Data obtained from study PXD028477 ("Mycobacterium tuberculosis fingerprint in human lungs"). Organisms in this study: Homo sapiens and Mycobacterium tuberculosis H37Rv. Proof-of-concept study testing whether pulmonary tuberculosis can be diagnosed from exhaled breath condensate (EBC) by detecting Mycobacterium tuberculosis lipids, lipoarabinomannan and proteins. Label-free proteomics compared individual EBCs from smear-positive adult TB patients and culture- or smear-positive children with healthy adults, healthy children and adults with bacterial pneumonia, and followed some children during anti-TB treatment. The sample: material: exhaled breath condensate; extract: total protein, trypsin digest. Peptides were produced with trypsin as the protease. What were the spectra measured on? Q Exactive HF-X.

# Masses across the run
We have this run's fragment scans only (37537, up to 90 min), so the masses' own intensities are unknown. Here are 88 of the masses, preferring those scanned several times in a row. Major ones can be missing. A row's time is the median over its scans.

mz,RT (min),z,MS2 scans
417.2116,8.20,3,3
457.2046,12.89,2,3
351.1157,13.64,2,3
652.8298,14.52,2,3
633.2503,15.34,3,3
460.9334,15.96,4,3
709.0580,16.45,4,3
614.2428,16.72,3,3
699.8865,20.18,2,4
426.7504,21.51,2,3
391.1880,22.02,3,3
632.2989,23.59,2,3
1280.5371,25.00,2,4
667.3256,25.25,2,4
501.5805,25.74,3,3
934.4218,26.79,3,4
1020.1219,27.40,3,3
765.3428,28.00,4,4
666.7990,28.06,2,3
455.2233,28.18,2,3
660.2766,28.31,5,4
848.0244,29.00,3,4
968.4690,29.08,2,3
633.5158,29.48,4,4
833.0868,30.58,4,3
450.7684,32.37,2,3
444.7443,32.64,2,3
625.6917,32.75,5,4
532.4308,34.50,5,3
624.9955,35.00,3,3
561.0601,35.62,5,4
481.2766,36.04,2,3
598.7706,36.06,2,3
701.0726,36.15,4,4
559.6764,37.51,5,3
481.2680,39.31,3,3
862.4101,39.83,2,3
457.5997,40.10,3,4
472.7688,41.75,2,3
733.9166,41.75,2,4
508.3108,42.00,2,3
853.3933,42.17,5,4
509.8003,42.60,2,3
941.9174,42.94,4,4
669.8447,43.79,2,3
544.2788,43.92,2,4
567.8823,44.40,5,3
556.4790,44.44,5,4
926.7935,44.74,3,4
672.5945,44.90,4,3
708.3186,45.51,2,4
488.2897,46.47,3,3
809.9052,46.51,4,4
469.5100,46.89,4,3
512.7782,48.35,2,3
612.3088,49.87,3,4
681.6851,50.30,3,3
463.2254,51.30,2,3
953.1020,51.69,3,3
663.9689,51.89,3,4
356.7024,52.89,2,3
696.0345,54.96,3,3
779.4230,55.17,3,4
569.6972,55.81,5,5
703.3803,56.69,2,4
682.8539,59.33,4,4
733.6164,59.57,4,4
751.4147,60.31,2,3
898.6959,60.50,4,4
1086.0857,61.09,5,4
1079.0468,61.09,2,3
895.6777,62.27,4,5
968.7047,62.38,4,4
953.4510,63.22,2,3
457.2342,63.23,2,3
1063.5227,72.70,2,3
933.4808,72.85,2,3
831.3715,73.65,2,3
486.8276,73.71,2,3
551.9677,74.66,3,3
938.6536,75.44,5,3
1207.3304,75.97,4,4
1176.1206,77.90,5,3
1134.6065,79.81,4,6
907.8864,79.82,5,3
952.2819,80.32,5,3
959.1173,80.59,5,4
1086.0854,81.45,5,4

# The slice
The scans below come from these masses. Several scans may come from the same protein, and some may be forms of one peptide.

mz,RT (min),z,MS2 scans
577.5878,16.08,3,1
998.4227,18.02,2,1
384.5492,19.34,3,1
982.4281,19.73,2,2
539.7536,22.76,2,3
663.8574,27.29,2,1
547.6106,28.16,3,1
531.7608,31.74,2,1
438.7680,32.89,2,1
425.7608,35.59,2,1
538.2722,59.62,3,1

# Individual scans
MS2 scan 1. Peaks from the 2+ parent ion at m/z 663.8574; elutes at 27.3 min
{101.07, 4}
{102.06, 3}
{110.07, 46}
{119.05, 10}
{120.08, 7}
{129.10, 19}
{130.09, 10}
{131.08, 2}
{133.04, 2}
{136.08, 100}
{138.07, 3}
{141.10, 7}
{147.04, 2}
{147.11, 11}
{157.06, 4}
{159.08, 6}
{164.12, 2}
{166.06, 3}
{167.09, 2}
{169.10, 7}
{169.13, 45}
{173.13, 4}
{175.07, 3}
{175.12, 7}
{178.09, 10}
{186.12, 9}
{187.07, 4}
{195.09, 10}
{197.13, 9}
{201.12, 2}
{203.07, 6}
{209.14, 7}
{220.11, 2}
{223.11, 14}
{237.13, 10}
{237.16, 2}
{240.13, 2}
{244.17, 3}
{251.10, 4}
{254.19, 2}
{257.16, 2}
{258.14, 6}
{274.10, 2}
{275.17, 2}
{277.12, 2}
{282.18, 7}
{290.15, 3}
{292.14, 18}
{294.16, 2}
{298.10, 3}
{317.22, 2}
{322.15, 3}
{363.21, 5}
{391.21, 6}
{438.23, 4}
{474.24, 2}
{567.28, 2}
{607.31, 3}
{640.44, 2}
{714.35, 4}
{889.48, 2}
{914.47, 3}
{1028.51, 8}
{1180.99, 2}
Interpreted peaks:
m/z 101.07: imm. Q
m/z 102.06: imm. E
m/z 120.08: imm. F
m/z 129.10: y1-H2O+
m/z 130.09: y1-NH3+
m/z 136.08: imm. Y
m/z 147.11: y1+
m/z 257.16: y2-H2O+
m/z 258.14: y2-NH3+
m/z 275.17: y2+
m/z 282.18: b2-NH3+
m/z 438.23: y3+
m/z 567.28: y4+
m/z 607.31: y9++
m/z 714.35: y5+
m/z 889.48: b7+
m/z 914.47: y7+
m/z 1028.51: y8+
Shortlist:
#1 LK[Carbamidomethyl]NSLFEYQK [medium]

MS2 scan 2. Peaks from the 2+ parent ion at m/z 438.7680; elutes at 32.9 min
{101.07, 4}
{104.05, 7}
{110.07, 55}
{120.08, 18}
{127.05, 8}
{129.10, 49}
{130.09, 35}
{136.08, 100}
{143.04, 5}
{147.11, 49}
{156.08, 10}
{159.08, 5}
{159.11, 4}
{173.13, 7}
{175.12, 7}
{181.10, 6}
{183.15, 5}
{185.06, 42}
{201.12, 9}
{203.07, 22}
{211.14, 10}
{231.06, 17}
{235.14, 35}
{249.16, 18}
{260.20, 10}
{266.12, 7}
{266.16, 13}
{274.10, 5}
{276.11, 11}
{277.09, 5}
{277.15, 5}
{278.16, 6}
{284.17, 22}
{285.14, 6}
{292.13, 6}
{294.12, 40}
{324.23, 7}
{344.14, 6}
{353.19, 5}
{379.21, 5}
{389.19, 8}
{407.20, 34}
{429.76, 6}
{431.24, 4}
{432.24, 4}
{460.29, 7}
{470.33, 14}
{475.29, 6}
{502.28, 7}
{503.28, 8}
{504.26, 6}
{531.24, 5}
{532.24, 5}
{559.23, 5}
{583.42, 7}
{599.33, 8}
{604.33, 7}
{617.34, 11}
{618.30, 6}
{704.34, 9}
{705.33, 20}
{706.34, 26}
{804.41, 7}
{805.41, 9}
Interpreted peaks:
m/z 101.07: imm. Q
m/z 110.07: imm. H
m/z 129.10: y1-H2O+
m/z 130.09: y1-NH3+
m/z 147.11: y1+
m/z 260.20: y2+
m/z 266.12: a2+
m/z 276.11: b2-H2O+
m/z 277.09: b2-NH3+
m/z 294.12: b2+
m/z 324.23: int. LPL
m/z 379.21: a3+
m/z 389.19: b3-H2O+
m/z 407.20: b3+
m/z 429.76: prec-H2O++
m/z 470.33: y4+
m/z 504.26: b4+
m/z 583.42: y5+
m/z 599.33: b5-H2O+
m/z 617.34: b5+
Shortlist:
#1 [Formyl]-QHLPLIK [medium]

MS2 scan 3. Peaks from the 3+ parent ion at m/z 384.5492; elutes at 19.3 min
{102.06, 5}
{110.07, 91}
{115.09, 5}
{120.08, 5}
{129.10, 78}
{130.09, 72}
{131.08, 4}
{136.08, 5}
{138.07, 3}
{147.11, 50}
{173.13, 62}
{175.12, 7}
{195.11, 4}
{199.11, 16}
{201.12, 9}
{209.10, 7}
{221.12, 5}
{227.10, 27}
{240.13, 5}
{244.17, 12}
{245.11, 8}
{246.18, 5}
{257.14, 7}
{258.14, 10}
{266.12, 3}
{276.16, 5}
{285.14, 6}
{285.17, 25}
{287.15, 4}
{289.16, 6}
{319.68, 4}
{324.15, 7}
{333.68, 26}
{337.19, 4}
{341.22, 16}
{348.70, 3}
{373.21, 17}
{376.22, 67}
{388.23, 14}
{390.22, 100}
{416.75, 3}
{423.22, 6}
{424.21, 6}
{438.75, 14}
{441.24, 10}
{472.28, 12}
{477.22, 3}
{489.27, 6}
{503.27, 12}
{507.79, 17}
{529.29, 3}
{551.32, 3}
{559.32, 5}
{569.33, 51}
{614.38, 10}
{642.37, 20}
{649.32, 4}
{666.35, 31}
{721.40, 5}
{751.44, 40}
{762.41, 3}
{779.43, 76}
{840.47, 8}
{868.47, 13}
Interpreted peaks:
m/z 102.06: imm. E
m/z 110.07: imm. H
m/z 120.08: imm. F
m/z 129.10: y1-H2O+
m/z 130.09: y1-NH3+
m/z 147.11: y1+
m/z 199.11: int. PE-CO
m/z 221.12: b3++
m/z 227.10: int. PE
m/z 257.14: a2+
m/z 258.14: y2-H2O+
m/z 276.16: y2+
m/z 285.14: b2+
m/z 333.68: b6++
m/z 373.21: y3+
m/z 390.22: b7++
m/z 423.22: b3-H2O+
m/z 424.21: b3-NH3+
m/z 438.75: b8++
m/z 441.24: b3+
m/z 503.27: b9++
m/z 507.79: y9++
m/z 649.32: b6-NH3+
m/z 666.35: b6+
m/z 751.44: a7+
m/z 762.41: b7-NH3+
m/z 779.43: b7+
Shortlist:
#1 HFRPAGLPEK [high]

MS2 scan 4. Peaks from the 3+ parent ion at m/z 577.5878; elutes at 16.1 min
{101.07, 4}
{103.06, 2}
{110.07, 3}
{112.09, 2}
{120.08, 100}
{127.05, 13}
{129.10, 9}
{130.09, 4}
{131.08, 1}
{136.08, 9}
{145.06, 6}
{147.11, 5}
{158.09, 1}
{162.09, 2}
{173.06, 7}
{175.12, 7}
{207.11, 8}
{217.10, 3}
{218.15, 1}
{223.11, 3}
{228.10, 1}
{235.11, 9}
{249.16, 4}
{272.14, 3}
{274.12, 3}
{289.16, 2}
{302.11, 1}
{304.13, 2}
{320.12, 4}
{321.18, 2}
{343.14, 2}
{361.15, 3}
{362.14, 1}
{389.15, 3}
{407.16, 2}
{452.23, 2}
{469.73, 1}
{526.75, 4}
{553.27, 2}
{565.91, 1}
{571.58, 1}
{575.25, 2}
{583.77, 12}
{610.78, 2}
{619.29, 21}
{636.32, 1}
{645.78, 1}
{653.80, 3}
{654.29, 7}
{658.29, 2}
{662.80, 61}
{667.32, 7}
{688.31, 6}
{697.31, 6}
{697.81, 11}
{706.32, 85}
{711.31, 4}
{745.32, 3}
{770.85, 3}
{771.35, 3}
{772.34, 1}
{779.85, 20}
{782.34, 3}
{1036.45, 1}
Interpreted peaks:
m/z 112.09: imm. R-NH3
m/z 120.08: imm. F
m/z 136.08: imm. Y
m/z 145.06: a2+
m/z 158.09: y1-NH3+
m/z 173.06: b2+
m/z 175.12: y1+
m/z 207.11: int. FS-CO
m/z 217.10: int. FS-H2O
m/z 235.11: int. FS
m/z 272.14: y2-NH3+
m/z 289.16: y2+
m/z 302.11: b3-H2O+
m/z 320.12: b3+
m/z 389.15: b4-H2O+
m/z 407.16: b4+
m/z 452.23: y3+
m/z 469.73: y7++
m/z 526.75: y8++
m/z 553.27: y4+
m/z 571.58: prec-H2O+++
m/z 575.25: y9-NH3++
m/z 583.77: y9++
m/z 610.78: y10-NH3++
m/z 619.29: y10++
m/z 653.80: y11-H2O++
m/z 654.29: y11-NH3++
m/z 662.80: y11++
m/z 667.32: y5+
m/z 697.31: y12-H2O++
m/z 697.81: y12-NH3++
m/z 706.32: y12++
m/z 770.85: y13-H2O++
m/z 771.35: y13-NH3++
m/z 779.85: y13++
m/z 782.34: y6+
Shortlist:
#1 GDFSSANNRDNTYNR [high]

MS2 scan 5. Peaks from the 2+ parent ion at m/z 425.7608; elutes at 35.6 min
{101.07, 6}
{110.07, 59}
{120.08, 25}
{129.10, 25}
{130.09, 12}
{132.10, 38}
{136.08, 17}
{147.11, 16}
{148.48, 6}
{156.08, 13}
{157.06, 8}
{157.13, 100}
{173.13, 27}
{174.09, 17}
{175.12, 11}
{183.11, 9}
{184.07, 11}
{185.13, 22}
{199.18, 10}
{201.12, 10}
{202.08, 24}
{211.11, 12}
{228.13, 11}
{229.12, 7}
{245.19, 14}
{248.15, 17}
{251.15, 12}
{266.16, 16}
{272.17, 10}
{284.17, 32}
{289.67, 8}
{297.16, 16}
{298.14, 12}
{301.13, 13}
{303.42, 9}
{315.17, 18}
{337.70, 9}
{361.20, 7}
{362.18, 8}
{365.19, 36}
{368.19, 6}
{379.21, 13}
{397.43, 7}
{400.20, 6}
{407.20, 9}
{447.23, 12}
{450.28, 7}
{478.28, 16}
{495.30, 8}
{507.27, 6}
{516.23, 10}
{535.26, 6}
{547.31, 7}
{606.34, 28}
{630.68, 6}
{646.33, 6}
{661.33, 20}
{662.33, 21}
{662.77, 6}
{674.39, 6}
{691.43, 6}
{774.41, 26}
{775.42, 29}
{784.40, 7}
Interpreted peaks:
m/z 101.07: imm. Q
m/z 110.07: imm. H
m/z 132.10: y1+
m/z 211.11: b2-NH3+
m/z 228.13: b2+
m/z 245.19: y2+
m/z 365.19: b3+
m/z 379.21: int. QHI
m/z 450.28: a4+
m/z 478.28: b4+
m/z 507.27: int. QHIQ
m/z 606.34: b5+
Shortlist:
#1 VQHIQLL [fairly high]

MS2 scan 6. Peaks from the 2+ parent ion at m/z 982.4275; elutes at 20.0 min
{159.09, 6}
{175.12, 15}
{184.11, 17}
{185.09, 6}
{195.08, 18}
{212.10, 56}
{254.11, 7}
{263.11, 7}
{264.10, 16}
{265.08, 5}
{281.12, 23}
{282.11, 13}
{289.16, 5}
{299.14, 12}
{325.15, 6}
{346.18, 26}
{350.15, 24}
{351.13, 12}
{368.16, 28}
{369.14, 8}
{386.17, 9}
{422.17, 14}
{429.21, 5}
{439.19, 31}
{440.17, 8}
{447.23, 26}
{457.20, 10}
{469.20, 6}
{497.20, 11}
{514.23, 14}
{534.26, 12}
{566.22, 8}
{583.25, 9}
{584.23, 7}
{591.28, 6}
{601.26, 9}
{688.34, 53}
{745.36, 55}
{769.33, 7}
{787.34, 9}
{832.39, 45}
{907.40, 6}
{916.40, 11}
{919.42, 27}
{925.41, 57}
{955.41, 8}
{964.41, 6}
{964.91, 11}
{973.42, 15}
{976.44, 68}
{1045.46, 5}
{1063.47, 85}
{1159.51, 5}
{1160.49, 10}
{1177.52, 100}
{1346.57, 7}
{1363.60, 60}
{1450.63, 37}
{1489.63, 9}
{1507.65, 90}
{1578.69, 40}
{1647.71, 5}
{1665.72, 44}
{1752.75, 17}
Interpreted peaks:
m/z 159.09: imm. W
m/z 175.12: y1+
m/z 184.11: a2+
m/z 185.09: int. PS
m/z 195.08: b2-NH3+
m/z 212.10: b2+
m/z 281.12: b3-H2O+
m/z 282.11: b3-NH3+
m/z 289.16: y2+
m/z 299.14: b3+
m/z 346.18: y3+
m/z 368.16: b4-H2O+
m/z 369.14: b4-NH3+
m/z 386.17: b4+
m/z 429.21: a5+
m/z 439.19: b5-H2O+
m/z 440.17: b5-NH3+
m/z 447.23: y4+
m/z 457.20: b5+
m/z 497.20: b6-NH3+
m/z 514.23: b6+
m/z 534.26: y5+
m/z 583.25: b7-H2O+
m/z 584.23: b7-NH3+
m/z 591.28: y6+
m/z 601.26: b7+
m/z 688.34: y7+
m/z 745.36: y8+
m/z 769.33: b8-H2O+
m/z 787.34: b8+
m/z 832.39: y9+
m/z 916.40: y20-H2O++
m/z 919.42: y10+
m/z 925.41: y20++
m/z 973.42: prec-H2O++
m/z 976.44: y11+
m/z 1045.46: y12-H2O+
m/z 1063.47: y12+
m/z 1159.51: y13-H2O+
m/z 1160.49: y13-NH3+
m/z 1177.52: y13+
m/z 1346.57: y14-NH3+
m/z 1363.60: y14+
m/z 1450.63: y15+
m/z 1489.63: y16-H2O+
m/z 1507.65: y16+
m/z 1578.69: y17+
m/z 1647.71: y18-H2O+
m/z 1665.72: y18+
m/z 1752.75: y19+
Shortlist:
#1 NPSSAGSWNSGSSGPGSTGNR [high]

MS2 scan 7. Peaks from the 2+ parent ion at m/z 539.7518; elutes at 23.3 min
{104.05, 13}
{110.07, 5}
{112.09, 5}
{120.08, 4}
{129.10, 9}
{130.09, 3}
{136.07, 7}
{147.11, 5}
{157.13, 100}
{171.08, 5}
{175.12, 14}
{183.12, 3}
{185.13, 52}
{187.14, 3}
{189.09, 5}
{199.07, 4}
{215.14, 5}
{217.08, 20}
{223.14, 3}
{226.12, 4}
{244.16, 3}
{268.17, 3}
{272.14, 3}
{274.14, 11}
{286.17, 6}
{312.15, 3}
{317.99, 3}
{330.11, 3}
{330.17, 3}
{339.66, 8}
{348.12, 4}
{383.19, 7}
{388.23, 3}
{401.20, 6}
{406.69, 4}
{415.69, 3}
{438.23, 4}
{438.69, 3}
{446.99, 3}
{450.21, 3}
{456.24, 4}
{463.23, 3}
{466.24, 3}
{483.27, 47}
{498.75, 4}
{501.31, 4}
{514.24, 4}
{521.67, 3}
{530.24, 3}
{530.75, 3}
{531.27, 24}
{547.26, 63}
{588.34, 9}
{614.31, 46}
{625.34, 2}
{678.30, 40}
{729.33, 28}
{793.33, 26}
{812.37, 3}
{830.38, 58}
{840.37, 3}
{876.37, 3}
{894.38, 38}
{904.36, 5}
Interpreted peaks:
m/z 104.05: imm. M
m/z 112.09: imm. R-NH3
m/z 157.13: a2+
m/z 175.12: y1+
m/z 185.13: b2+
m/z 187.14: int. LT-CO
m/z 189.09: int. TD-CO
m/z 199.07: int. TD-H2O
m/z 215.14: int. LT
m/z 217.08: int. TD
m/z 226.12: int. PQ
m/z 268.17: b3-H2O+
m/z 274.14: y4++
m/z 286.17: b3+
m/z 312.15: int. LTD-H2O
m/z 330.11: int. TDM-H2O
m/z 330.17: int. LTD
m/z 339.66: y5++
m/z 348.12: int. TDM
m/z 383.19: b4-H2O+
m/z 401.20: b4+
m/z 438.69: y7-H2O++
m/z 450.21: y3+
m/z 483.27: y4-CH4SO+
m/z 514.24: b5-H2O+
m/z 530.24: y4-NH3+
m/z 530.75: prec-H2O++
m/z 547.26: y4+
m/z 614.31: y5-CH4SO+
m/z 678.30: y5+
m/z 729.33: y6-CH4SO+
m/z 793.33: y6+
m/z 830.38: y7-CH4SO+
m/z 876.37: y7-H2O+
m/z 894.38: y7+
Shortlist:
#1 ALTDMPQM[Oxidation]R [fairly high]

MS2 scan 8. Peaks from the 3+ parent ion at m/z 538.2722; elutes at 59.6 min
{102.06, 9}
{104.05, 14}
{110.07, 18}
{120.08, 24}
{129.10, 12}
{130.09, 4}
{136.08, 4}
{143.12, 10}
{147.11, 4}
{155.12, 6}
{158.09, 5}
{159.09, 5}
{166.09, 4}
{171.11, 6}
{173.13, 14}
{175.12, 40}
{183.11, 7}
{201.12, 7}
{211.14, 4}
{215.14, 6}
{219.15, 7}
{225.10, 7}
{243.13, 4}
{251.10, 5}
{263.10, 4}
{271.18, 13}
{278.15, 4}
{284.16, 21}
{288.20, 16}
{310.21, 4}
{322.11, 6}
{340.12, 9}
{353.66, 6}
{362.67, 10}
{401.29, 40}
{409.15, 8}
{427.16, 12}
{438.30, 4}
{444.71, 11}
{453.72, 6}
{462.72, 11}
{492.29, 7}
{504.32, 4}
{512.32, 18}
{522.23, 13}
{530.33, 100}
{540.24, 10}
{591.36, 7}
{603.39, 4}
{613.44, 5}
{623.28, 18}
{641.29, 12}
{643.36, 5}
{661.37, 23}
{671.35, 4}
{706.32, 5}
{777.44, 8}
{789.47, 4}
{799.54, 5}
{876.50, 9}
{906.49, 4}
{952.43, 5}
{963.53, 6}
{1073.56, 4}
Interpreted peaks:
m/z 102.06: imm. E
m/z 104.05: imm. M
m/z 110.07: imm. H
m/z 158.09: y1-NH3+
m/z 173.13: int. SL-CO
m/z 175.12: y1+
m/z 183.11: int. SL-H2O
m/z 201.12: int. SL
m/z 215.14: int. LT
m/z 225.10: int. SH
m/z 243.13: int. EI
m/z 271.18: y2-NH3+
m/z 288.20: y2+
m/z 322.11: b3-H2O+
m/z 340.12: b3+
m/z 362.67: b7-H2O++
m/z 401.29: y3+
m/z 409.15: b4-H2O+
m/z 427.16: b4+
m/z 512.32: y4-H2O+
m/z 522.23: b5-H2O+
m/z 530.33: y4+
m/z 540.24: b5+
m/z 623.28: b6-H2O+
m/z 641.29: b6+
m/z 643.36: y5-H2O+
m/z 661.37: y5+
m/z 952.43: b9+
m/z 1073.56: y9+
Shortlist:
#1 DSHSLTTN[Ammonia-loss]IMEILR [medium]

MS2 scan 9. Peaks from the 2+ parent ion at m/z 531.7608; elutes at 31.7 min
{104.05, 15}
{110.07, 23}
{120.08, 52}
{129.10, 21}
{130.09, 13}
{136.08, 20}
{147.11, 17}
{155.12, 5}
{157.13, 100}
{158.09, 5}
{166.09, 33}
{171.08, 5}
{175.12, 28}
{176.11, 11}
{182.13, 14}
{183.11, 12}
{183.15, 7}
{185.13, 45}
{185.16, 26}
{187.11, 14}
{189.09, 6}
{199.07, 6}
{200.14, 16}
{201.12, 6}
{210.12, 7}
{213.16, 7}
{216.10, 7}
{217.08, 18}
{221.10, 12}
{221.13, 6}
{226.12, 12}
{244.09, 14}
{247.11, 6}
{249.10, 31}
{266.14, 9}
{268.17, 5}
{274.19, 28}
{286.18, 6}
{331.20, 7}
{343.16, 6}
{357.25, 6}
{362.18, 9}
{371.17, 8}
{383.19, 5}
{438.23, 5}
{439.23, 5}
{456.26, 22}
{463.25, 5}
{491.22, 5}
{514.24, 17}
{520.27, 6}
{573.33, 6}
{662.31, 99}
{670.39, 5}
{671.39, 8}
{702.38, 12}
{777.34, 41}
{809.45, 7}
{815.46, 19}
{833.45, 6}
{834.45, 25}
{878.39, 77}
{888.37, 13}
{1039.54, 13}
Relative to scan 7, the neutral mass is about 15.98 Da lighter. Recurring here: scan 7's b2+, b3+ and y1+. Shifted by that mass, divided by the ion's charge: that scan's y4++ to 266.14, y5+ to 662.31, y6+ to 777.34, y7+ to 878.39.
Interpreted peaks:
m/z 104.05: imm. M
m/z 157.13: a2+
m/z 158.09: y1-NH3+
m/z 175.12: y1+
m/z 185.13: b2+
m/z 189.09: int. TD-CO
m/z 199.07: int. TD-H2O
m/z 217.08: int. TD
m/z 226.12: int. PQ
m/z 266.14: y4++
m/z 268.17: b3-H2O+
m/z 286.18: b3+
m/z 383.19: b4-H2O+
m/z 662.31: y5+
m/z 777.34: y6+
m/z 878.39: y7+
Shortlist:
#1 ALTDMPQMR [fairly high]

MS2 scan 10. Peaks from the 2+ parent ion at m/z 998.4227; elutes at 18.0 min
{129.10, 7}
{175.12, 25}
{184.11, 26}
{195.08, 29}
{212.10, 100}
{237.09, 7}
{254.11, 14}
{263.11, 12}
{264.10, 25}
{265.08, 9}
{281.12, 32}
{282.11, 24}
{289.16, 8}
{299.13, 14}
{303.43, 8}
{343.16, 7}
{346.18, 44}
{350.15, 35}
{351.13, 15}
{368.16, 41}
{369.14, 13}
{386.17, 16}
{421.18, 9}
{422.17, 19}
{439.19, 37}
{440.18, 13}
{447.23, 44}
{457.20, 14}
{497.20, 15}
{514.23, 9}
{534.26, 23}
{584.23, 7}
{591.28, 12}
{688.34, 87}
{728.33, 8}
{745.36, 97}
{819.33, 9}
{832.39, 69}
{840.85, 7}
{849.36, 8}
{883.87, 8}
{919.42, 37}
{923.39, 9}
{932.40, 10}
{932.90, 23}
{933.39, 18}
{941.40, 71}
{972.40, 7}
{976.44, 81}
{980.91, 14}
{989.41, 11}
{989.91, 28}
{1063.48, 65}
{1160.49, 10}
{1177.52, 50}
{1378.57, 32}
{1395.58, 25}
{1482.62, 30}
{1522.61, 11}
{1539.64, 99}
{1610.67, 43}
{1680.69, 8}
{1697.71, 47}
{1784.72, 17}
Compared with scan 6, this peptide measures about 31.99 Da heavier. Shared peaks include that scan's y6+, y7+, y8+, y9+, y10+, y11+, y12+ and y13+. Moved by the same mass: that scan's b8+ to 819.33, y14+ to 1395.58, y15+ to 1482.62, y16+ to 1539.64, y17+ to 1610.67.
Interpreted peaks:
m/z 175.12: y1+
m/z 184.11: a2+
m/z 195.08: b2-NH3+
m/z 212.10: b2+
m/z 281.12: b3-H2O+
m/z 282.11: b3-NH3+
m/z 289.16: y2+
m/z 299.13: b3+
m/z 343.16: int. PSSA
m/z 346.18: y3+
m/z 368.16: b4-H2O+
m/z 369.14: b4-NH3+
m/z 386.17: b4+
m/z 439.19: b5-H2O+
m/z 440.18: b5-NH3+
m/z 447.23: y4+
m/z 457.20: b5+
m/z 497.20: b6-NH3+
m/z 514.23: b6+
m/z 534.26: y5+
m/z 584.23: b7-NH3+
m/z 591.28: y6+
m/z 688.34: y7+
m/z 728.33: y8-NH3+
m/z 745.36: y8+
m/z 819.33: b8+
m/z 832.39: y9+
m/z 840.85: y18-NH3++
m/z 849.36: y18++
m/z 883.87: y19-H2O++
m/z 919.42: y10+
m/z 932.40: y20-H2O++
m/z 932.90: y20-NH3++
m/z 941.40: y20++
m/z 976.44: y11+
m/z 989.41: prec-H2O++
m/z 989.91: prec-NH3++
m/z 1063.48: y12+
m/z 1160.49: y13-NH3+
m/z 1177.52: y13+
m/z 1378.57: y14-NH3+
m/z 1395.58: y14+
m/z 1482.62: y15+
m/z 1522.61: y16-NH3+
m/z 1539.64: y16+
m/z 1610.67: y17+
m/z 1680.69: y18-NH3+
m/z 1697.71: y18+
Shortlist:
#1 NPSSAGSW[Dioxidation]NSGSSGPGSTGNR [fairly high]

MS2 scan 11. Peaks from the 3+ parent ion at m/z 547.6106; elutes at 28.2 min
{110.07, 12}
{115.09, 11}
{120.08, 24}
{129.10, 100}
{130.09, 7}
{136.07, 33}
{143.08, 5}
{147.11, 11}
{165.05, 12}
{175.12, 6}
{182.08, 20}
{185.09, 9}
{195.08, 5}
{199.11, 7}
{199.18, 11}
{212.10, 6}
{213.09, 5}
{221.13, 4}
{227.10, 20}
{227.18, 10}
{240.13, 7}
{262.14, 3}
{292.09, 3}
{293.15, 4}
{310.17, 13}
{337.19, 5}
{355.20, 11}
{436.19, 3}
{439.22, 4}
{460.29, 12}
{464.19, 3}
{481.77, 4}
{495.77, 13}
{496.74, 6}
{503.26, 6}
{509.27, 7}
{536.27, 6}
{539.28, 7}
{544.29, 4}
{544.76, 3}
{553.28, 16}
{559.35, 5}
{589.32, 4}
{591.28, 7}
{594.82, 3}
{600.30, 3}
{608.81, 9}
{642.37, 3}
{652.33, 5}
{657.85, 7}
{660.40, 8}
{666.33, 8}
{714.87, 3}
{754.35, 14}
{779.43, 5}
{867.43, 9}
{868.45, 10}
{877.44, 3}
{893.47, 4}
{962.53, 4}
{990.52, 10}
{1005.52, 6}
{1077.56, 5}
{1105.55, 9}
Interpreted peaks:
m/z 110.07: imm. H
m/z 120.08: imm. F
m/z 136.07: imm. Y
m/z 182.08: y1+
m/z 185.09: a2+
m/z 195.08: b2-H2O+
m/z 213.09: b2+
m/z 293.15: y2-NH3+
m/z 310.17: y2+
m/z 337.19: int. PEK-H2O
m/z 355.20: int. PEK
m/z 436.19: a4+
m/z 439.22: y3+
m/z 464.19: b4+
m/z 496.74: b9++
m/z 509.27: y13+++
m/z 536.27: y4+
m/z 544.76: b10-NH3++
m/z 553.28: b10++
m/z 589.32: y10++
m/z 652.33: int. PNHFR
m/z 657.85: y11++
m/z 666.33: b12++
m/z 714.87: y12++
m/z 1077.56: a10+
m/z 1105.55: b10+
Shortlist:
#1 DPNHFRPAGLPEKY [high]

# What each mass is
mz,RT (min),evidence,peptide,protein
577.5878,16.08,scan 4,GDFSSANNRDNTYNR,FGA
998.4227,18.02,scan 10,NPSSAGSW[Dioxidation]NSGSSGPGSTGNR,FGA
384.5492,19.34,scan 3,HFRPAGLPEK,SAA2 (or a close relative)
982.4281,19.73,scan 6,NPSSAGSWNSGSSGPGSTGNR,FGA
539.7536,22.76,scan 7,ALTDMPQM[Oxidation]R,FGA
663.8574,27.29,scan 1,LK[Carbamidomethyl]NSLFEYQK (uncertain),"FGA, if the peptide is right"
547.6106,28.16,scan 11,DPNHFRPAGLPEKY,SAA2 (or a close relative)
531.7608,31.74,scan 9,ALTDMPQMR,FGA
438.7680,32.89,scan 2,[Formyl]-QHLPLIK (uncertain),"FGA, if the peptide is right"
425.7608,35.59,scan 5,VQHIQLL,FGA
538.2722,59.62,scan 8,DSHSLTTN[Ammonia-loss]IMEILR (uncertain),"FGA, if the peptide is right"

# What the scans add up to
- Scans 3 and 11: 2 peptides of Serum amyloid A-2 protein (SAA2, P0DJI9). These scans cover residues 109-122 of its 122 residues. Each could also come from a close relative.
- Scans 4, 5, 6, 7, 9 and 10: 4 peptides of Fibrinogen alpha chain (FGA, P02671). These scans cover residues 115-129, 149-155, 250-258 and 288-308 of its 866 residues. Scans 1, 2 and 8 may belong here too.